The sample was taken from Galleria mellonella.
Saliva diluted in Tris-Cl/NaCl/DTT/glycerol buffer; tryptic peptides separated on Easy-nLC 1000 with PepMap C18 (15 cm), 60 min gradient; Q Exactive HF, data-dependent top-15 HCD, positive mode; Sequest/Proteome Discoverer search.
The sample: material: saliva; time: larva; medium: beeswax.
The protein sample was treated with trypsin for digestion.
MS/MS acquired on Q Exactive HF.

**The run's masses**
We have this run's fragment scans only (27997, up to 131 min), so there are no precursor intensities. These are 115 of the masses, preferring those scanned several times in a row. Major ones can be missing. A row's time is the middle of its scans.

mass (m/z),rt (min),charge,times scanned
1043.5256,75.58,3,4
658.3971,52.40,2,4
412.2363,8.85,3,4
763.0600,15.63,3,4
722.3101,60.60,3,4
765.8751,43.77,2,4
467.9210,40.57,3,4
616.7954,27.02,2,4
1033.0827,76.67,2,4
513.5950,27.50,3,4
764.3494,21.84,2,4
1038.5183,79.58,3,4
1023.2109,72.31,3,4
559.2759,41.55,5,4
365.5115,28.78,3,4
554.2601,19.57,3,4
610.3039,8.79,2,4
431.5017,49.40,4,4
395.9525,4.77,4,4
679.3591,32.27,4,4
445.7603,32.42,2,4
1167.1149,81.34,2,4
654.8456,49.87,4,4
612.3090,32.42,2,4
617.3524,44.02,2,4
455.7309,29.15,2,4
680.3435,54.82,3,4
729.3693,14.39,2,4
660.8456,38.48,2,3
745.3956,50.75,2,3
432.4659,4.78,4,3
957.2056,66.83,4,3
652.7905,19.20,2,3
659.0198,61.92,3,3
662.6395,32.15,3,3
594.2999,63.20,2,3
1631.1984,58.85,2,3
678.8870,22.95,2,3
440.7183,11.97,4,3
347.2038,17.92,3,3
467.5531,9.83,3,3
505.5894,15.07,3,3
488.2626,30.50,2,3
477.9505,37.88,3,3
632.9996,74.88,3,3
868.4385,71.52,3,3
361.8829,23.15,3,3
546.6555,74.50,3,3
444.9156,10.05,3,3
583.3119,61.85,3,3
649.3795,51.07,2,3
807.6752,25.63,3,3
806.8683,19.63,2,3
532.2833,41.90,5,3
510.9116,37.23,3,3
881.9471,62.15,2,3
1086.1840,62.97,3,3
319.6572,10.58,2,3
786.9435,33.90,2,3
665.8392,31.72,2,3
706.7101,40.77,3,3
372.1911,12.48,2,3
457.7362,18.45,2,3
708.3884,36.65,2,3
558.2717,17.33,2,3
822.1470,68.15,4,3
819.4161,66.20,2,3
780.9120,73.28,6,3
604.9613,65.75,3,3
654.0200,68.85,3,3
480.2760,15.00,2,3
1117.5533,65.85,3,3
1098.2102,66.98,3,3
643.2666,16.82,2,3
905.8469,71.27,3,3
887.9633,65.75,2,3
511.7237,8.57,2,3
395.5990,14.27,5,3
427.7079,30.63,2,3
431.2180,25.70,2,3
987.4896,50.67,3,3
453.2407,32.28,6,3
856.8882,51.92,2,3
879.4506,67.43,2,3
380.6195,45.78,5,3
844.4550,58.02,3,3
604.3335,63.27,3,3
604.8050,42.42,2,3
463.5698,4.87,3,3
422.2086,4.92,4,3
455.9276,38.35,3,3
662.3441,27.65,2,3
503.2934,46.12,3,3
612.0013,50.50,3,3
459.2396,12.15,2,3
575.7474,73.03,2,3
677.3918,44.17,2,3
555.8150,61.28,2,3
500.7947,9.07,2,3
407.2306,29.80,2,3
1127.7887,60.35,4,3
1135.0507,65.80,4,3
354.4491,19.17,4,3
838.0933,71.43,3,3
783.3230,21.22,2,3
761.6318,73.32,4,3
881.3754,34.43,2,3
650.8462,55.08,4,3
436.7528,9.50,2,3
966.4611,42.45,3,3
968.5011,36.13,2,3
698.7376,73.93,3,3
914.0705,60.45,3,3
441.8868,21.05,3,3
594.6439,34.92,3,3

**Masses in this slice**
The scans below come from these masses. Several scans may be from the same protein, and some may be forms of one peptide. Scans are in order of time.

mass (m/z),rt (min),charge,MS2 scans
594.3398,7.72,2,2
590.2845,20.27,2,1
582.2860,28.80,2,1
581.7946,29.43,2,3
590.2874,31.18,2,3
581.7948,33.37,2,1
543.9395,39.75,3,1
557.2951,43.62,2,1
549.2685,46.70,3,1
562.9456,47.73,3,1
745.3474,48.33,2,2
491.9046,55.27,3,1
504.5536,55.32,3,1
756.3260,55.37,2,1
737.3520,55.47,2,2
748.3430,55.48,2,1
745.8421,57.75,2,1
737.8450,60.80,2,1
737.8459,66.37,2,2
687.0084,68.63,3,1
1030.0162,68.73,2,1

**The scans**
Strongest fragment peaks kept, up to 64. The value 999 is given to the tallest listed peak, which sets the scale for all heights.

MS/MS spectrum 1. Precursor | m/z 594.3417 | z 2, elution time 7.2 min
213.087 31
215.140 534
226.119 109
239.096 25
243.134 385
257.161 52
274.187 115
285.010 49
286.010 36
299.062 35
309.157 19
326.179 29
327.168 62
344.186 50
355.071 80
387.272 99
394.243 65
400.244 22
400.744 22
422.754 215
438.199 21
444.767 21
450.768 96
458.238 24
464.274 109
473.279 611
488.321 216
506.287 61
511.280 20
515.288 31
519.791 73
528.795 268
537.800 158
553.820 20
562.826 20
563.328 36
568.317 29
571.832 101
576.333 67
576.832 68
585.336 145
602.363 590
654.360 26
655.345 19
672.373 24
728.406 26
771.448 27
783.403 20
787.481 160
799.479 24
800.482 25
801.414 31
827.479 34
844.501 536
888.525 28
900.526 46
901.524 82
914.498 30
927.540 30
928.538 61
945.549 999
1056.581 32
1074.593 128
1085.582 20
Candidate peptides:
  LETGK[+57.0215]NTIVR [0.90]
Fragment annotation:
945.549 → y8
473.279 → y8++
602.363 → y5
844.501 → y7
215.140 → a2
243.134 → b2
528.795 → y9-H2O++
488.321 → y4
422.754 → y7++
787.481 → y6
537.800 → y9++
585.336 → parent-H2O++
1074.593 → y9
274.187 → y2
464.274 → y8-H2O++
387.272 → y3
394.243 → y6++
257.161 → y2-NH3
344.186 → b3
827.479 → y7-NH3
1056.581 → y9-H2O
801.414 → b7
914.498 → b8
927.540 → y8-H2O
458.238 → int. TGK[+57.0215]N
783.403 → b7-H2O

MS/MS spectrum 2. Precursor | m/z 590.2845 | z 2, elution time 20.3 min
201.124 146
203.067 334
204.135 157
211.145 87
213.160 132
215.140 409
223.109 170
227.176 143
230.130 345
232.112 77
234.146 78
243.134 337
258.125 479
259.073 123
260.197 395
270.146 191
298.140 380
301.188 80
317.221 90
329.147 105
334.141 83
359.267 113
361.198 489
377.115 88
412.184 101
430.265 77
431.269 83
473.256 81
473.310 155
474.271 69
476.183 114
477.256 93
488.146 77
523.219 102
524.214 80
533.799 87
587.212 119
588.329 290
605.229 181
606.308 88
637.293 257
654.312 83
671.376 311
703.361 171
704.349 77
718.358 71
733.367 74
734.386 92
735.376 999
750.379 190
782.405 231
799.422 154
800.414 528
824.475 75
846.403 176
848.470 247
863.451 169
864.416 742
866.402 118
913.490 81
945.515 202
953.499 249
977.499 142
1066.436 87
Candidate peptides:
  DSLEM[+15.9949]N[+0.9840]NVIK [0.90]
  DSLEM[+15.9949]NN[+0.9840]VIK [0.05]
Fragment annotation, assuming the first:
735.376 → y6
864.416 → y7
800.414 → y7-CH4SO
260.197 → y2
298.140 → b3-H2O
203.067 → b2
671.376 → y6-CH4SO
846.403 → y7-H2O
473.310 → y4
977.499 → y8
476.183 → int. M[+15.9949]N[+0.9840]NV
359.267 → y3
329.147 → int. N[+0.9840]NV
377.115 → int. M[+15.9949]N[+0.9840]N

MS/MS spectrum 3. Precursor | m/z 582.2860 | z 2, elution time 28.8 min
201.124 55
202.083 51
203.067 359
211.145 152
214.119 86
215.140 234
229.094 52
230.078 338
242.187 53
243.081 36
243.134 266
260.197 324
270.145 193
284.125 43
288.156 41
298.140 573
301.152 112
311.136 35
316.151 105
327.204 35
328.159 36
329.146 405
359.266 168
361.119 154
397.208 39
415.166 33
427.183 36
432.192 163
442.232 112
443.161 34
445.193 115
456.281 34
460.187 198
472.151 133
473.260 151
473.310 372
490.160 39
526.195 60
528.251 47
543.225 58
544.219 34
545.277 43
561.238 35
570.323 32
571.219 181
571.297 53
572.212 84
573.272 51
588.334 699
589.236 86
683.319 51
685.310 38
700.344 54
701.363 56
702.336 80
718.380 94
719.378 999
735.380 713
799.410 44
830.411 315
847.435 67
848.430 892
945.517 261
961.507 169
Compared with scan 2, this peptide measures about 16.00 Da lighter. The peaks in common include scan 2's b2, y2, y3 and y4. Moved by the same mass: that scan's y6 to 719.378, y8 to 961.507.
Candidate peptides:
  DSLEMN[+0.9840]NVIK [0.98]
Fragment annotation:
719.378 → y6
588.334 → y5
298.140 → b3-H2O
329.146 → int. N[+0.9840]NV
473.310 → y4
203.067 → b2
230.078 → int. N[+0.9840]N
260.197 → y2
830.411 → y7-H2O
243.134 → int. LE
215.140 → int. LE-CO
460.187 → int. MN[+0.9840]NV
961.507 → y8
359.266 → y3
361.119 → int. MN[+0.9840]N
445.193 → b4
442.232 → int. N[+0.9840]NVI
316.151 → b3
214.119 → int. NV
201.124 → int. SL
242.187 → y2-H2O
202.083 → int. N[+0.9840]N-CO
288.156 → a3
490.160 → int. EMN[+0.9840]N
427.183 → b4-H2O
327.204 → int. NVI
456.281 → y4-NH3

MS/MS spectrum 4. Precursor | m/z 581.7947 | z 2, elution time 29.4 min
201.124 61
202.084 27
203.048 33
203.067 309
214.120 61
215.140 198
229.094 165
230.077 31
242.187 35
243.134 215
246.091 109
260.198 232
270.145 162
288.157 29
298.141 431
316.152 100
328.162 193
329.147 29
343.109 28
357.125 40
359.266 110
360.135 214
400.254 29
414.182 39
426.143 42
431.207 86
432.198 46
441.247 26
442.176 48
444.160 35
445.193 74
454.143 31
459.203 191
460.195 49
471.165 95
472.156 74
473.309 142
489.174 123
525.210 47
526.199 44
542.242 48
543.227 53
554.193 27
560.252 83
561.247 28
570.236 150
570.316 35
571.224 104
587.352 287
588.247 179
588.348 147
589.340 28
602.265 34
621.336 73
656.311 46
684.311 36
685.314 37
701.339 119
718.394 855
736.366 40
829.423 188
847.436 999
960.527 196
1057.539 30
Relative to scan 3, this peptide measures about 0.98 Da lighter. Shared peaks include that scan's b2, b3, b4, y2, y3 and y4. Moved by the same mass: scan 3's y5 to 587.352, y6 to 718.394, y8 to 960.527.
Candidate peptides:
  DSLEMNNVIK [0.99]
Fragment annotation:
847.436 → y7
718.394 → y6
298.141 → b3-H2O
203.067 → b2
587.352 → y5
260.198 → y2
243.134 → int. LE
360.135 → int. MNN
215.140 → int. LE-CO
960.527 → y8
328.162 → int. NNV
459.203 → int. MNNV
829.423 → y7-H2O
229.094 → int. NN
473.309 → y4
489.174 → int. EMNN
359.266 → y3
246.091 → int. MN
316.152 → b3
445.193 → b4
201.124 → int. SL
214.120 → int. NV
242.187 → y2-H2O
288.157 → a3
441.247 → int. NNVI

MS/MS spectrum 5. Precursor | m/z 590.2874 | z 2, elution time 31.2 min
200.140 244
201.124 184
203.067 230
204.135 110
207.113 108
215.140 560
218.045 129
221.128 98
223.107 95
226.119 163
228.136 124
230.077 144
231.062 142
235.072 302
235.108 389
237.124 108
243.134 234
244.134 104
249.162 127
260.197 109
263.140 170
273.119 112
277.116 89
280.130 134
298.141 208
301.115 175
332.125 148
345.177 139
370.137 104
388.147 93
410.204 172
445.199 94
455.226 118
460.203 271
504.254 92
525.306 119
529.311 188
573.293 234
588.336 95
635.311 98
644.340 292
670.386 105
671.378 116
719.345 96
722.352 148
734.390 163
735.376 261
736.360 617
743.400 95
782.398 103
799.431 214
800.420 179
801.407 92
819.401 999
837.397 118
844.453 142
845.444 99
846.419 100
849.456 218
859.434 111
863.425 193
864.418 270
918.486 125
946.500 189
Candidate peptides:
  DSLEM[+15.9949]N[+0.9840]NVIK [0.35]
  DSLEM[+15.9949]NN[+0.9840]VIK [0.30]
Fragment annotation, assuming the first:
864.418 → y7
735.376 → y6
203.067 → b2
298.141 → b3-H2O
800.420 → y7-CH4SO
671.378 → y6-CH4SO
260.197 → y2
846.419 → y7-H2O
588.336 → y5
445.199 → b4

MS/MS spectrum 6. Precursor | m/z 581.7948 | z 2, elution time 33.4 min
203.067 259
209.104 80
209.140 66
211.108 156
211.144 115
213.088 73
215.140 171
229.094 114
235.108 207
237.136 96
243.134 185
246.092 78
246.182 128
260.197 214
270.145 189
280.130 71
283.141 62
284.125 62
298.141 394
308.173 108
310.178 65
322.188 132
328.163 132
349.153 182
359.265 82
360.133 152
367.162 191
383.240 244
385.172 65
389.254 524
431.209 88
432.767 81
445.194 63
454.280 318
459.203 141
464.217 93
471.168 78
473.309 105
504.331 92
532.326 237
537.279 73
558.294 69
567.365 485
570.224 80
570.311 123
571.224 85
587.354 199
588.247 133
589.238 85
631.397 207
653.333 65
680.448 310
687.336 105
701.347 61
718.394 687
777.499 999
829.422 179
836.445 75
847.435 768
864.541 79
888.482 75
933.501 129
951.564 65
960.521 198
Same precursor as scan 4, but 4 min later. Recurring here: scan 4's b4, y2, y3, y4, y5, y6, y7 and y8.
Candidate peptides:
  DSLEMNNVIK [0.99]
Fragment annotation:
847.435 → y7
718.394 → y6
298.141 → b3-H2O
203.067 → b2
260.197 → y2
587.354 → y5
960.521 → y8
829.422 → y7-H2O
360.133 → int. MNN
459.203 → int. MNNV
328.163 → int. NNV
473.309 → y4
359.265 → y3
445.194 → b4

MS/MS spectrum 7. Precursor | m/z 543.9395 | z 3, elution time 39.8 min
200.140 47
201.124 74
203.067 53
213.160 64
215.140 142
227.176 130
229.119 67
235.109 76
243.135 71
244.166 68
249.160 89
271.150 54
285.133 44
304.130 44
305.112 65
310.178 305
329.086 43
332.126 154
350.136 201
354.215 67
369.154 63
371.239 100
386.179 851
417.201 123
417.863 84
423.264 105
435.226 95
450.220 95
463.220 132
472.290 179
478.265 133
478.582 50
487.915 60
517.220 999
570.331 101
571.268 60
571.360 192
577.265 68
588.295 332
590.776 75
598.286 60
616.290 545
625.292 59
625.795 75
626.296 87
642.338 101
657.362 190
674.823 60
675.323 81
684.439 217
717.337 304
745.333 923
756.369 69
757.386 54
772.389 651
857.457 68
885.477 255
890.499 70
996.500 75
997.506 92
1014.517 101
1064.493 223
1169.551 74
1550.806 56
Candidate peptides:
  RNDMVEIDSFLYK [0.99]
Fragment annotation:
517.220 → b4
745.333 → b6
386.179 → b3
772.389 → y6
616.290 → b5
588.295 → a5
310.178 → y2
717.337 → a6
885.477 → y7
350.136 → int. DSF
657.362 → y5
332.126 → int. DSF-H2O
215.140 → int. EI-CO
463.220 → int. IDSF
423.264 → y3
1014.517 → y8
570.331 → y4
997.506 → y8-H2O 13C
235.109 → int. SF
996.500 → y8-H2O
201.124 → int. VE-CO
243.135 → int. EI
229.119 → int. VE
369.154 → b3-NH3
271.150 → b2
203.067 → int. DS

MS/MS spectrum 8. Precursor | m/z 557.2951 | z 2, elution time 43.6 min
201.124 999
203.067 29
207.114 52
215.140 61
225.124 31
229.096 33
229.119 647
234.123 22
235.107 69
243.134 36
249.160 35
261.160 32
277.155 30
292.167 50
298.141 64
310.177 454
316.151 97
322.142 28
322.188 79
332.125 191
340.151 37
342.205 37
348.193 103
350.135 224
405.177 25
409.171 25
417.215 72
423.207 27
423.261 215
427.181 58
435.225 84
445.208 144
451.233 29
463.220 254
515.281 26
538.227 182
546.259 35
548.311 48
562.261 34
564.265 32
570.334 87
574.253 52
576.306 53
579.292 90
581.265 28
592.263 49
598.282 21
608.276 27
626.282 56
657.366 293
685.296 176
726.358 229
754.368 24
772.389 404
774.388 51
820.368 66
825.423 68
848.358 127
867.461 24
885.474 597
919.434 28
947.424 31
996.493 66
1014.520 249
Compared with scan 7, this peptide measures about 516.22 Da lighter. The peaks in common include that scan's y2, y3, y4, y5, y6, y7 and y8. Shifted by that mass: scan 7's b6 to 229.119 (b2 here).
Candidate peptides:
  VEIDSFLYK [0.99]
Fragment annotation:
201.124 → a2
229.119 → b2
885.474 → y7
310.177 → y2
772.389 → y6
657.366 → y5
463.220 → int. IDSF
1014.520 → y8
350.135 → int. DSF
423.261 → y3
332.125 → int. DSF-H2O
348.193 → int. SFL
316.151 → int. IDS
570.334 → y4
235.107 → int. SF
298.141 → int. IDS-H2O
215.140 → int. EI-CO
207.114 → int. SF-CO
292.167 → y2-H2O
342.205 → b3
243.134 → int. EI
261.160 → int. FL
225.124 → int. EI-H2O
277.155 → y4-NH3++
203.067 → int. DS
867.461 → y7-H2O

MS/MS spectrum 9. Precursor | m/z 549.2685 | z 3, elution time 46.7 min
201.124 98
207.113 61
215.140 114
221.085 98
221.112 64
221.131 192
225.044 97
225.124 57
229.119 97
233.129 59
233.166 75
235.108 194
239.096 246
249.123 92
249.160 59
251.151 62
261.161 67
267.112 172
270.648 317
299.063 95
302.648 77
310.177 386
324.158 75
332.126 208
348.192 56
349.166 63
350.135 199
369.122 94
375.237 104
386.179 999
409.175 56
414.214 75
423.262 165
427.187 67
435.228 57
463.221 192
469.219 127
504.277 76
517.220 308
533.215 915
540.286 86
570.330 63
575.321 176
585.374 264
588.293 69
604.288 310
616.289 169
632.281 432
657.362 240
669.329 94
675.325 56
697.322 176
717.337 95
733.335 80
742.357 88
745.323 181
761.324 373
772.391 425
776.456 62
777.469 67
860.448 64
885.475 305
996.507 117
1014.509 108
Against scan 7, the neutral mass is about 15.99 Da heavier. Shared peaks include that scan's b3, y2, y3, y4, y5, y6, y7 and y8. Moved by the same mass: that scan's b4 to 533.215, b5 to 632.281, b6 to 761.324.
Candidate peptides:
  RNDM[+15.9949]VEIDSFLYK [0.99]
Fragment annotation:
386.179 → b3
533.215 → b4
632.281 → b5
772.391 → y6
310.177 → y2
761.324 → b6
604.288 → a5
885.475 → y7
657.362 → y5
332.126 → int. DSF-H2O
350.135 → int. DSF
235.108 → int. SF
463.221 → int. IDSF
267.112 → b4++
423.262 → y3
469.219 → b4-CH4SO
996.507 → y8-H2O
1014.509 → y8
201.124 → int. VE-CO
229.119 → int. VE
733.335 → a6
233.166 → int. FL-CO
261.161 → int. FL
570.330 → y4
207.113 → int. SF-CO
348.192 → int. SFL

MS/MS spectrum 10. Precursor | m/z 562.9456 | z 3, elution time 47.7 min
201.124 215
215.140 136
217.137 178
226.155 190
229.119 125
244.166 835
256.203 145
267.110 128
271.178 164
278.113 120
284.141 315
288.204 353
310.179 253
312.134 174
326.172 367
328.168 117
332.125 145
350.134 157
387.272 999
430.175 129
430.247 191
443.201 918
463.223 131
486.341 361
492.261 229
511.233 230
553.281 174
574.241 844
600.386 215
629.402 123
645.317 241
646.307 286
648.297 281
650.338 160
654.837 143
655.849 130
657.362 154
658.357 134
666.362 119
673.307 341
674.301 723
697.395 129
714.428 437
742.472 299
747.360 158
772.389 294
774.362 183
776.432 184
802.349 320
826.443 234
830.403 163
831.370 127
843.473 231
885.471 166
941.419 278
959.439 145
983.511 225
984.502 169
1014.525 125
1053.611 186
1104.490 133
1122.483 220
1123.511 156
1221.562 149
Relative to scan 7, this peptide measures about 57.02 Da heavier. The peaks in common include that scan's y2, y5, y6, y7 and y8. Shifted by that mass: that scan's b2 to 328.168, b3 to 443.201, b4 to 574.241, b5 to 673.307, b6 to 802.349.
Candidate peptides:
  [+57.0215]-RNDMVEIDSFLYK [0.65]
  RND[+57.0215]MVEIDSFLYK [0.05]
Fragment annotation, assuming the first:
443.201 → b3
574.241 → b4
673.307 → b5
802.349 → b6
772.389 → y6
310.179 → y2
645.317 → a5
774.362 → a6
885.471 → y7
350.134 → int. DSF
657.362 → y5
332.125 → int. DSF-H2O
463.223 → int. IDSF
1014.525 → y8
328.168 → b2

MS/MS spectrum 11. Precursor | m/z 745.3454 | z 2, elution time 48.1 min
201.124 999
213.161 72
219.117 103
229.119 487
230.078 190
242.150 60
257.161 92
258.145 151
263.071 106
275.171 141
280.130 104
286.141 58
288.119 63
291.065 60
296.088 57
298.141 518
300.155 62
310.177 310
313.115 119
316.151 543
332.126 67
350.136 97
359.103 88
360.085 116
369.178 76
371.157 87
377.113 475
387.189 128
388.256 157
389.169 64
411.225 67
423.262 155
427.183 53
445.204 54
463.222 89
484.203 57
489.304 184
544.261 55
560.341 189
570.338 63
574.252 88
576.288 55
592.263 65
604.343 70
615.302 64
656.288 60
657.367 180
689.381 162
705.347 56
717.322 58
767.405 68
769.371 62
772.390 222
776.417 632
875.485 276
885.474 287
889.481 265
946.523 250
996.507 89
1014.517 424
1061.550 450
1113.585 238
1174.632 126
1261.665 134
Relative to scan 9, the neutral mass is about 156.11 Da lighter. Recurring here: that scan's y2, y3, y5, y6, y7 and y8. Shifted by that mass: that scan's b3 to 230.078 (b2 here), b4 to 377.113 (b3 here).
Candidate peptides:
  NDM[+15.9949]VEIDSFLYK [0.90]
Fragment annotation:
377.113 → b3
1014.517 → y8
310.177 → y2
885.474 → y7
1113.585 → y9
772.390 → y6
230.078 → b2
657.367 → y5
423.262 → y3
313.115 → b3-CH4SO
360.085 → b3-NH3
350.136 → int. DSF
996.507 → y8-H2O
463.222 → int. IDSF
359.103 → b3-H2O
332.126 → int. DSF-H2O
Probably mixed in: DLSLDAVSEATLQK, charge 2, m/z 745.39; its peaks: b2 229.119, y2 275.171, b3 316.151, y3 388.256, y4 489.304, b5 544.261, y5 560.341, b6 615.302, y6 689.381, y7 776.417, y8 875.485, y9 946.523, y10 1061.550, y11 1174.632, y12 1261.665

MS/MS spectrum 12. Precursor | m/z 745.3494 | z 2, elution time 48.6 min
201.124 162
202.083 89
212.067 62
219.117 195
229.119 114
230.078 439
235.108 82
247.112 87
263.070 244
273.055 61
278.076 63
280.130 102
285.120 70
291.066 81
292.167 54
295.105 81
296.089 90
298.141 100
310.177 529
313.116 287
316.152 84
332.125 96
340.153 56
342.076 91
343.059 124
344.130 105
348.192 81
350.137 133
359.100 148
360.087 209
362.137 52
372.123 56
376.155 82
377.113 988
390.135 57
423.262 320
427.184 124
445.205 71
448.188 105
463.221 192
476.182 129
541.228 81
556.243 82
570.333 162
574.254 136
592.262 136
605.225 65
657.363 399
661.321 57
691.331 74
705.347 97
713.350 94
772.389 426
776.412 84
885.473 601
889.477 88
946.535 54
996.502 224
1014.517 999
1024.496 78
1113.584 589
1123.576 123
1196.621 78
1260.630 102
The same precursor as scan 11. The peaks in common include that scan's b3, y2, y3, y5, y6, y7, y8 and y9.
Candidate peptides:
  NDM[+15.9949]VEIDSFLYK [0.99]
Fragment annotation:
1014.517 → y8
377.113 → b3
885.473 → y7
1113.584 → y9
310.177 → y2
230.078 → b2
772.389 → y6
657.363 → y5
423.262 → y3
313.116 → b3-CH4SO
263.070 → int. DM[+15.9949]
996.502 → y8-H2O
360.087 → b3-NH3
219.117 → int. M[+15.9949]V-CO
463.221 → int. IDSF
201.124 → int. VE-CO
570.333 → y4
359.100 → b3-H2O
350.137 → int. DSF
476.182 → b4
229.119 → int. VE
448.188 → a4
1260.630 → y10
298.141 → int. IDS-H2O
332.125 → int. DSF-H2O
713.350 → parent-CH4SO++
202.083 → a2
247.112 → int. M[+15.9949]V
316.152 → int. IDS
376.155 → int. M[+15.9949]VE
235.108 → int. SF
348.192 → int. SFL
541.228 → b5-CH4SO
1196.621 → y10-CH4SO
605.225 → b5
212.067 → b2-H2O
292.167 → y2-H2O
362.137 → int. DM[+15.9949]V

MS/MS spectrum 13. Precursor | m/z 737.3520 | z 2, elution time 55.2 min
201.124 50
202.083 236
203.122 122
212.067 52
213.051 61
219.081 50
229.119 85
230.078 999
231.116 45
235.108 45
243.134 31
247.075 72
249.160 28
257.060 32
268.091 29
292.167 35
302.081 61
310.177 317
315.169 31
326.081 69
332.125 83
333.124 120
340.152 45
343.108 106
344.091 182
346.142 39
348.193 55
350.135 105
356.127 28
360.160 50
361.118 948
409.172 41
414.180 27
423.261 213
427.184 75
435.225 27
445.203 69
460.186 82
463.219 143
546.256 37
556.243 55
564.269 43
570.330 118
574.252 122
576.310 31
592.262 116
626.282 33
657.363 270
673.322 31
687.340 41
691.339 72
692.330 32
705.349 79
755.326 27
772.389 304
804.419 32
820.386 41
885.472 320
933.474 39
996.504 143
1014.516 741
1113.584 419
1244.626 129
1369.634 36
Relative to scan 11, this peptide measures about 15.99 Da lighter. The peaks in common include scan 11's b2, y2, y3, y5, y6, y7, y8 and y9. Moved by the same mass: that scan's b3 to 361.118.
Candidate peptides:
  NDMVEIDSFLYK [0.99]
Fragment annotation:
230.078 → b2
361.118 → b3
1014.516 → y8
1113.584 → y9
885.472 → y7
310.177 → y2
772.389 → y6
657.363 → y5
202.083 → a2
423.261 → y3
344.091 → b3-NH3
996.504 → y8-H2O
463.219 → int. IDSF
1244.626 → y10
203.122 → int. MV-CO
333.124 → a3
570.330 → y4
343.108 → b3-H2O
350.135 → int. DSF
229.119 → int. VE
332.125 → int. DSF-H2O
460.186 → b4
247.075 → int. DM
213.051 → b2-NH3
348.193 → int. SFL
212.067 → b2-H2O
360.160 → int. MVE
201.124 → int. VE-CO
219.081 → int. DM-CO
235.108 → int. SF
231.116 → int. MV
346.142 → int. DMV
292.167 → y2-H2O
243.134 → int. EI

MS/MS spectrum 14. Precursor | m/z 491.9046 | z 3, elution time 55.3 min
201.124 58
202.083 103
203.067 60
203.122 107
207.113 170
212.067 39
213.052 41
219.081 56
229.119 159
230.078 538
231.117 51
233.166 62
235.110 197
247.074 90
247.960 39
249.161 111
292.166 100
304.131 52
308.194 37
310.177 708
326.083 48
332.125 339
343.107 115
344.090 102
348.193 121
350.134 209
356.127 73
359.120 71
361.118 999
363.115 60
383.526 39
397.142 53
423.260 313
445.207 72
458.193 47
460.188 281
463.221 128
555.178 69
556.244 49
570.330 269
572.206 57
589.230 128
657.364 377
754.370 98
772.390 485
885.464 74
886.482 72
The same neutral mass as scan 13, in a different charge state and at about the same time. The peaks in common include that scan's b2, b3, b4, y2, y3, y4, y5 and y6.
Candidate peptides:
  NDMVEIDSFLYK [0.99]
Fragment annotation:
361.118 → b3
310.177 → y2
230.078 → b2
772.390 → y6
657.364 → y5
332.125 → int. DSF-H2O
423.260 → y3
460.188 → b4
570.330 → y4
350.134 → int. DSF
235.110 → int. SF
207.113 → int. SF-CO
229.119 → int. VE
463.221 → int. IDSF
589.230 → b5
348.193 → int. SFL
343.107 → b3-H2O
203.122 → int. MV-CO
202.083 → a2
344.090 → b3-NH3
292.166 → y2-H2O
247.074 → int. DM
203.067 → int. DS
201.124 → int. VE-CO
572.206 → b5-NH3
219.081 → int. DM-CO
231.117 → int. MV
213.052 → b2-NH3
212.067 → b2-H2O

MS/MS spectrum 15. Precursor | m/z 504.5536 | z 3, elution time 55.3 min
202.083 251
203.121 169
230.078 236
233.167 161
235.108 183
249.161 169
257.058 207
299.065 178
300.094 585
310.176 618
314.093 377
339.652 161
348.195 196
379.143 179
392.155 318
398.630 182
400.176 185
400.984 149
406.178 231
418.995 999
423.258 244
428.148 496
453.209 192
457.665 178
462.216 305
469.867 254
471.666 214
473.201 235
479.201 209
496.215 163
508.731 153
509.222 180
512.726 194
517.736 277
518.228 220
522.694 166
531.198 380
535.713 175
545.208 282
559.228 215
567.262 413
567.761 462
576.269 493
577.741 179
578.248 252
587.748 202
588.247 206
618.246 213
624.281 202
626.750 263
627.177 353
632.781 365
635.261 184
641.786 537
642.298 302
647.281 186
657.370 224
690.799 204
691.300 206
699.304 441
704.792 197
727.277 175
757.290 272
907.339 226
Compared with scan 14, this peptide measures about 37.95 Da heavier. The peaks in common include scan 14's b2, y2 and y3. Shifted by that mass: that scan's b5 to 627.177.
Candidate peptides:
  NDMVEIDSFLYK plus a calcium ion in place of two protons (+37.947 Da), site not determined [0.90]
Fragment annotation:
310.176 → y2
641.786 → y10++
576.269 → y9++
567.761 → y9-NH3++
699.304 → y11++
567.262 → y9-H2O++
632.781 → y10-H2O++
627.177 → b5
202.083 → a2
423.258 → y3
230.078 → b2
348.195 → int. SFL

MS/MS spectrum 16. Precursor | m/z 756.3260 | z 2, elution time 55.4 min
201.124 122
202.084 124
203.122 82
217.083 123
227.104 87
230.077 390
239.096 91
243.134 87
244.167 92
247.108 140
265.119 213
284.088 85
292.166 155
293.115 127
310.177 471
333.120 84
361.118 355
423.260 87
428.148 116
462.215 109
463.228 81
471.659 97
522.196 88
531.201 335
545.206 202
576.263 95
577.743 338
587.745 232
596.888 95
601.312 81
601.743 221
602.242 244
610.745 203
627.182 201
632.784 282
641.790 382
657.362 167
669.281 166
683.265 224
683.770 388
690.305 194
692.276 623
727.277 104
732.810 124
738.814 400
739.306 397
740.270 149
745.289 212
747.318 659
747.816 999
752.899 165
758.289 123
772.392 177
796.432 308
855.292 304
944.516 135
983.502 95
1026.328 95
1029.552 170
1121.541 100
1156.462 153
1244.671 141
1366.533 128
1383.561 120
Same neutral mass as scan 15, in a different charge state and at about the same time. Shared peaks include that scan's b2, b5, y2, y3, y9++ and y10++.
Candidate peptides:
  NDMVEIDSFLYK with a calcium ion in place of two protons (+37.947 Da) (unlocalised) [0.90]
Fragment annotation:
747.816 → parent-NH3++
747.318 → parent-H2O++
310.177 → y2
230.077 → b2
641.790 → y10++
361.118 → b3
855.292 → b7
632.784 → y10-H2O++
627.182 → b5
690.305 → y11-H2O++
772.392 → y6
657.362 → y5
292.166 → y2-H2O
740.270 → b6
202.084 → a2
576.263 → y9++
423.260 → y3
333.120 → a3

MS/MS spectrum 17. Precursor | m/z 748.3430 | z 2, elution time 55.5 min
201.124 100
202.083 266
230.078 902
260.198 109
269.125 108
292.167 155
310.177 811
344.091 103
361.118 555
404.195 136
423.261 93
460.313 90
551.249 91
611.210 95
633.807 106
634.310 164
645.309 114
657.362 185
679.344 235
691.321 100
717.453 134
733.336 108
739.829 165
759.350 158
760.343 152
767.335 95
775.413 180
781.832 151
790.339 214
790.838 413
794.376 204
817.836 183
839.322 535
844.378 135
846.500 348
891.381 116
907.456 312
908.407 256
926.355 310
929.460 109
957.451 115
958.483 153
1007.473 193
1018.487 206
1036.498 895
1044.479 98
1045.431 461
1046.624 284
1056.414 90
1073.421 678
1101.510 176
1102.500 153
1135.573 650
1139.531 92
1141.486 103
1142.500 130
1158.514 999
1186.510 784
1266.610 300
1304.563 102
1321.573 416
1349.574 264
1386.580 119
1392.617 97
Relative to scan 14, the neutral mass is about 21.98 Da heavier. Shared peaks include scan 14's b2, b3, y2, y3 and y5. Shifted by that mass: scan 14's y6 to 794.376.
Candidate peptides:
  NDMVEIDSFLYK with a sodium ion in place of a proton (+21.982 Da) (unlocalised) [0.90]
Fragment annotation:
1158.514 → a10
230.078 → b2
1036.498 → y8
310.177 → y2
1186.510 → b10
1073.421 → b9
1135.573 → y9
361.118 → b3
839.322 → b7
1045.431 → a9
1321.573 → a11
907.456 → y7
926.355 → b8
1266.610 → y10
202.083 → a2
1349.574 → b11
1018.487 → y8-H2O
794.376 → y6
657.362 → y5
739.829 → parent-NH3++
634.310 → y10++ 13C
292.167 → y2-H2O
633.807 → y10++
344.091 → b3-NH3
691.321 → y11++
423.261 → y3

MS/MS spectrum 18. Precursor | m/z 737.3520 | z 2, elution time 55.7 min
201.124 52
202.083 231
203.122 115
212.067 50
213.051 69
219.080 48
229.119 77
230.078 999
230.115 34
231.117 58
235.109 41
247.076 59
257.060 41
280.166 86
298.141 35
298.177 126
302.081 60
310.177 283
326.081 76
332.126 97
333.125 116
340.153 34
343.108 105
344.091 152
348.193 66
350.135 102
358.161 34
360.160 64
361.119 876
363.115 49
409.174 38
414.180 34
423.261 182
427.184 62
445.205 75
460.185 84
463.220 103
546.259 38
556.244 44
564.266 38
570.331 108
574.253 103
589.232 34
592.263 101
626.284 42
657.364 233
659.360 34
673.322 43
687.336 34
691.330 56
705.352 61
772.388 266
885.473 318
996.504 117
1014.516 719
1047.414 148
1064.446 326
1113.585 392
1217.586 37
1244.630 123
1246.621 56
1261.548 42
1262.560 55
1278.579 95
The same precursor as scan 13. The peaks in common include scan 13's y3, y4, y5, y6, y7, y8, y9 and y10.
Candidate peptides:
  NDMVEIDSFLYK [0.99]
Fragment annotation:
230.078 → b2
361.119 → b3
1014.516 → y8
1113.585 → y9
885.473 → y7
310.177 → y2
772.388 → y6
657.364 → y5
202.083 → a2
423.261 → y3
344.091 → b3-NH3
1244.630 → y10
996.504 → y8-H2O
333.125 → a3
203.122 → int. MV-CO
570.331 → y4
343.108 → b3-H2O
463.220 → int. IDSF
350.135 → int. DSF
332.126 → int. DSF-H2O
460.185 → b4
229.119 → int. VE
213.051 → b2-NH3
348.193 → int. SFL
360.160 → int. MVE
247.076 → int. DM
231.117 → int. MV
201.124 → int. VE-CO
212.067 → b2-H2O
219.080 → int. DM-CO
235.109 → int. SF
340.153 → int. EID-H2O
589.232 → b5
358.161 → int. EID

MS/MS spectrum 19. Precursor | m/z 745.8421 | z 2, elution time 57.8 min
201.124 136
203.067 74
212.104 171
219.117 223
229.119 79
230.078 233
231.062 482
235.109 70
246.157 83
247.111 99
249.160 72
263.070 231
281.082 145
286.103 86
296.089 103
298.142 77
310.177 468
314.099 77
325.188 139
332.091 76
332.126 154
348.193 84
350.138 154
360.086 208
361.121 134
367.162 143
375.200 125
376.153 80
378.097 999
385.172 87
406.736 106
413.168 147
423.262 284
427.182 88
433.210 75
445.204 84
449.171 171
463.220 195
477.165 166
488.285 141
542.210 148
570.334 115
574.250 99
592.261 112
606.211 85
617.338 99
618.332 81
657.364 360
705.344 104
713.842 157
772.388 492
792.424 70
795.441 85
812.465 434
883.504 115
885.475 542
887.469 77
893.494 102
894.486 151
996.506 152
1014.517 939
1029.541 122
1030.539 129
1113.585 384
Against scan 12, the neutral mass is about 0.99 Da heavier. Recurring here: that scan's y2, y3, y4, y5, y6, y7, y8 and y9. Shifted by that mass: scan 12's b2 to 231.062, b3 to 378.097, b4 to 477.165, b5 to 606.211.
Candidate peptides:
  N[+0.9840]DM[+15.9949]VEIDSFLYK [0.98]
Fragment annotation:
378.097 → b3
1014.517 → y8
885.475 → y7
772.388 → y6
231.062 → b2
310.177 → y2
1113.585 → y9
657.364 → y5
423.262 → y3
263.070 → int. DM[+15.9949]
219.117 → int. M[+15.9949]V-CO
360.086 → b3-H2O
463.220 → int. IDSF
449.171 → a4
477.165 → b4
713.842 → parent-CH4SO++
332.126 → int. DSF-H2O
350.138 → int. DSF
996.506 → y8-H2O
542.210 → b5-CH4SO
413.168 → b4-CH4SO
201.124 → int. VE-CO
570.334 → y4
247.111 → int. M[+15.9949]V
606.211 → b5
348.193 → int. SFL
376.153 → int. M[+15.9949]VE
229.119 → int. VE
314.099 → b3-CH4SO
203.067 → a2
235.109 → int. SF

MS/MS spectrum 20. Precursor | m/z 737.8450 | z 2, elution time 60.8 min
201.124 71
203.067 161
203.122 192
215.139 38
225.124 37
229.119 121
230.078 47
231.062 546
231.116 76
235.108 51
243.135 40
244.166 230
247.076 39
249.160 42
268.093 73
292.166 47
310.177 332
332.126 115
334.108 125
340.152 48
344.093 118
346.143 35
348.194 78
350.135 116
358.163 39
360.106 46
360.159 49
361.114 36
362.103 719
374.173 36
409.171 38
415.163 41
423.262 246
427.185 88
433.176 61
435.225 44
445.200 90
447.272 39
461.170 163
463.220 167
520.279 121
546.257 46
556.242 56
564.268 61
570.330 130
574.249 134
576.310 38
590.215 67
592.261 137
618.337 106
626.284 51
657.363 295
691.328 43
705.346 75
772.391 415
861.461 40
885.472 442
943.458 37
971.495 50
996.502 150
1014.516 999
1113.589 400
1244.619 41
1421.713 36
Against scan 14, the neutral mass is about 0.98 Da heavier. Shared peaks include scan 14's y2, y3, y4, y5 and y6. Moved by the same mass: scan 14's b2 to 231.062, b3 to 362.103, b4 to 461.170, b5 to 590.215.
Candidate peptides:
  N[+0.9840]DMVEIDSFLYK [0.95]
Fragment annotation:
1014.516 → y8
362.103 → b3
231.062 → b2
885.472 → y7
772.391 → y6
1113.589 → y9
310.177 → y2
657.363 → y5
423.262 → y3
203.122 → int. MV-CO
463.220 → int. IDSF
461.170 → b4
203.067 → a2
996.502 → y8-H2O
570.330 → y4
334.108 → a3
229.119 → int. VE
344.093 → b3-H2O
350.135 → int. DSF
332.126 → int. DSF-H2O
348.194 → int. SFL
231.116 → int. MV
201.124 → int. VE-CO
590.215 → b5
433.176 → a4
235.108 → int. SF
360.159 → int. MVE
340.152 → int. EID-H2O
292.166 → y2-H2O
1244.619 → y10
243.135 → int. EI
247.076 → int. DM
358.163 → int. EID
215.139 → int. EI-CO
225.124 → int. EI-H2O
346.143 → int. DMV

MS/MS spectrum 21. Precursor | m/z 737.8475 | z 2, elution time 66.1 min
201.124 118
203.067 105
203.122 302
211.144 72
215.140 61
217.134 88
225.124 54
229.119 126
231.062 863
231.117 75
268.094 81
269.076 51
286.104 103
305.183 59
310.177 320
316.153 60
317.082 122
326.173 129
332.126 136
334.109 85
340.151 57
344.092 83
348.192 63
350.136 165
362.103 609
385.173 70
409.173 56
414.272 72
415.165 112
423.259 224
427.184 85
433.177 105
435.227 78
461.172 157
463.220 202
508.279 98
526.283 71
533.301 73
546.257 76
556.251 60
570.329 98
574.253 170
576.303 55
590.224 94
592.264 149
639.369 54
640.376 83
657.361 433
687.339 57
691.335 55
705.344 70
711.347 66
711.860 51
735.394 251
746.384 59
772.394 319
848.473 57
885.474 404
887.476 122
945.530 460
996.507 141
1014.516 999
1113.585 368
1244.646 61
The same precursor as scan 20, but 5 min later. Shared peaks include scan 20's y2, y3, y4, y5, y6, y7, y8 and y9.
Candidate peptides:
  N[+0.9840]DMVEIDSFLYK [0.95]
Fragment annotation:
1014.516 → y8
231.062 → b2
362.103 → b3
657.361 → y5
885.474 → y7
1113.585 → y9
310.177 → y2
772.394 → y6
203.122 → int. MV-CO
423.259 → y3
463.220 → int. IDSF
350.136 → int. DSF
461.172 → b4
996.507 → y8-H2O
332.126 → int. DSF-H2O
229.119 → int. VE
201.124 → int. VE-CO
203.067 → a2
433.177 → a4
570.329 → y4
334.109 → a3
344.092 → b3-H2O
231.117 → int. MV
348.192 → int. SFL
316.153 → int. IDS

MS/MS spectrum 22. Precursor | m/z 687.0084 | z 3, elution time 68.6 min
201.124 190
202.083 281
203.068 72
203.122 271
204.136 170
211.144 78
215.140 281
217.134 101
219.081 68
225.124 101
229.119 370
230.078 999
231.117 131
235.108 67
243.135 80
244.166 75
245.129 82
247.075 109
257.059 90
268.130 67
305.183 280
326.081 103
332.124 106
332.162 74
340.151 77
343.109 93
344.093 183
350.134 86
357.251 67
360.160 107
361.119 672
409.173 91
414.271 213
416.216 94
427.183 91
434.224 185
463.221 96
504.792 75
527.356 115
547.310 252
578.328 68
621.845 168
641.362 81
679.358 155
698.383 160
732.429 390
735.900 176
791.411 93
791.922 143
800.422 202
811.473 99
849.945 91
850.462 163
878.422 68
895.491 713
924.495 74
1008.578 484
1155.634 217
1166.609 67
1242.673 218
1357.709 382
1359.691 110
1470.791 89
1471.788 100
Relative to scan 14, this peptide measures about 585.31 Da heavier. Shared peaks include scan 14's b2 and b3. Moved by the same mass: scan 14's y2 to 895.491 (y7 here), y3 to 1008.578 (y8 here), y4 to 1155.634 (y9 here), y5 to 1242.673 (y10 here), y6 to 1357.709 (y11 here).
Candidate peptides:
  NDMVEIDSFLYK[+57.0215]LETGK [0.90]
Fragment annotation:
230.078 → b2
895.491 → y7
361.119 → b3
1008.578 → y8
732.429 → y6
1357.709 → y11
229.119 → int. VE
202.083 → a2
215.140 → int. EI-CO
305.183 → y3
203.122 → int. MV-CO
547.310 → y5
1242.673 → y10
1155.634 → y9
800.422 → y13++
201.124 → int. VE-CO
434.224 → y4
344.093 → b3-NH3
735.900 → y12++
204.136 → y2
621.845 → y10++
679.358 → y11++
231.117 → int. MV
247.075 → int. DM
360.160 → int. MVE
332.124 → int. DSF-H2O
225.124 → int. EI-H2O
1471.788 → y12 13C
463.221 → int. IDSF
416.216 → y4-H2O
791.411 → y13-H2O++
343.109 → b3-H2O
849.945 → y14++
1470.791 → y12
350.134 → int. DSF
243.135 → int. EI
504.792 → y8++
203.068 → int. DS
578.328 → y9++
219.081 → int. DM-CO
235.108 → int. SF

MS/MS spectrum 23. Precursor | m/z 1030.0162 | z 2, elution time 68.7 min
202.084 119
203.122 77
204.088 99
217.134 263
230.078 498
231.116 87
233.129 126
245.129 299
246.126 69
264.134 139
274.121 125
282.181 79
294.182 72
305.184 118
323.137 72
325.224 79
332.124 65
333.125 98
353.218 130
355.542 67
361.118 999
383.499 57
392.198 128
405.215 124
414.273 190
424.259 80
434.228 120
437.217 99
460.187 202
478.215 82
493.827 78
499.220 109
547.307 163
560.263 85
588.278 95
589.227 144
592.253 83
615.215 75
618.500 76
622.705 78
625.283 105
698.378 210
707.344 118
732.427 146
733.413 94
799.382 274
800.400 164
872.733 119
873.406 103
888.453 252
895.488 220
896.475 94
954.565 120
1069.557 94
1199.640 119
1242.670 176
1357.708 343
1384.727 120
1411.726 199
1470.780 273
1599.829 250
Same neutral mass as scan 22, in a different charge state and at about the same time. The peaks in common include that scan's y3, y4, y5, y6, y7, y10, y11 and y12.
Candidate peptides:
  NDMVEIDSFLYK[+57.0215]LETGK [0.90]
Fragment annotation:
361.118 → b3
230.078 → b2
1357.708 → y11
1470.780 → y12
1599.829 → y13
895.488 → y7
460.187 → b4
1242.670 → y10
547.307 → y5
732.427 → y6
589.227 → b5
434.228 → y4
202.084 → a2
305.184 → y3
333.125 → a3
231.116 → int. MV
203.122 → int. MV-CO

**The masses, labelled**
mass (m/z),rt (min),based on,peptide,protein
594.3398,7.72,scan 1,LETGK[+57.0215]NTIVR,Basic juvenile hormone-suppressible protein 1 (A0A6J1WF64)
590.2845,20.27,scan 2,DSLEM[+15.9949]N[+0.9840]NVIK (site uncertain),Basic juvenile hormone-suppressible protein 1 (A0A6J1WF64)
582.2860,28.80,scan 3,DSLEMN[+0.9840]NVIK,Basic juvenile hormone-suppressible protein 1 (A0A6J1WF64)
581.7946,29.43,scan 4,DSLEMNNVIK,Basic juvenile hormone-suppressible protein 1 (A0A6J1WF64)
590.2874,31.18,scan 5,DSLEM[+15.9949]N[+0.9840]NVIK (only a guess),"Basic juvenile hormone-suppressible protein 1 (A0A6J1WF64), if the peptide is right"
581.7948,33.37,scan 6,DSLEMNNVIK,Basic juvenile hormone-suppressible protein 1 (A0A6J1WF64)
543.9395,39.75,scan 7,RNDMVEIDSFLYK,Basic juvenile hormone-suppressible protein 1 (A0A6J1WF64)
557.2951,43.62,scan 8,VEIDSFLYK,Basic juvenile hormone-suppressible protein 1 (A0A6J1WF64)
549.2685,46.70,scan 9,RNDM[+15.9949]VEIDSFLYK,Basic juvenile hormone-suppressible protein 1 (A0A6J1WF64)
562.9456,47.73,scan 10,[+57.0215]-RNDMVEIDSFLYK (uncertain),"Basic juvenile hormone-suppressible protein 1 (A0A6J1WF64), if the peptide is right"
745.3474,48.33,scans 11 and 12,NDM[+15.9949]VEIDSFLYK,Basic juvenile hormone-suppressible protein 1 (A0A6J1WF64)
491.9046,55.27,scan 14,NDMVEIDSFLYK,Basic juvenile hormone-suppressible protein 1 (A0A6J1WF64)
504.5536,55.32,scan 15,NDMVEIDSFLYK + a calcium ion in place of two protons (+37.947 Da) (site open),Basic juvenile hormone-suppressible protein 1 (A0A6J1WF64)
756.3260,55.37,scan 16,NDMVEIDSFLYK with a calcium ion in place of two protons (+37.947 Da) (unlocalised),Basic juvenile hormone-suppressible protein 1 (A0A6J1WF64)
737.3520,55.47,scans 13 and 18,NDMVEIDSFLYK,Basic juvenile hormone-suppressible protein 1 (A0A6J1WF64)
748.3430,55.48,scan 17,"NDMVEIDSFLYK, carrying a sodium ion in place of a proton (+21.982 Da) at an undetermined site",Basic juvenile hormone-suppressible protein 1 (A0A6J1WF64)
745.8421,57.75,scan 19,N[+0.9840]DM[+15.9949]VEIDSFLYK,Basic juvenile hormone-suppressible protein 1 (A0A6J1WF64)
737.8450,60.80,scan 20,N[+0.9840]DMVEIDSFLYK,Basic juvenile hormone-suppressible protein 1 (A0A6J1WF64)
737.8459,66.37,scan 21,N[+0.9840]DMVEIDSFLYK,Basic juvenile hormone-suppressible protein 1 (A0A6J1WF64)
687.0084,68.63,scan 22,NDMVEIDSFLYK[+57.0215]LETGK,Basic juvenile hormone-suppressible protein 1 (A0A6J1WF64)
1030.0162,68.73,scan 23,NDMVEIDSFLYK[+57.0215]LETGK,Basic juvenile hormone-suppressible protein 1 (A0A6J1WF64)

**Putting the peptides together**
- Scans 1, 2, 3, 4, 6, 7, 8, 9, 11, 12, 13, 14, 15, 16, 17, 18, 19, 20, 21, 22 and 23: 6 peptides of Basic juvenile hormone-suppressible protein 1 (LOC113509921, A0A6J1WF64). These scans cover residues 555-587 of its 752 residues. Scans 5 and 10 may belong here too.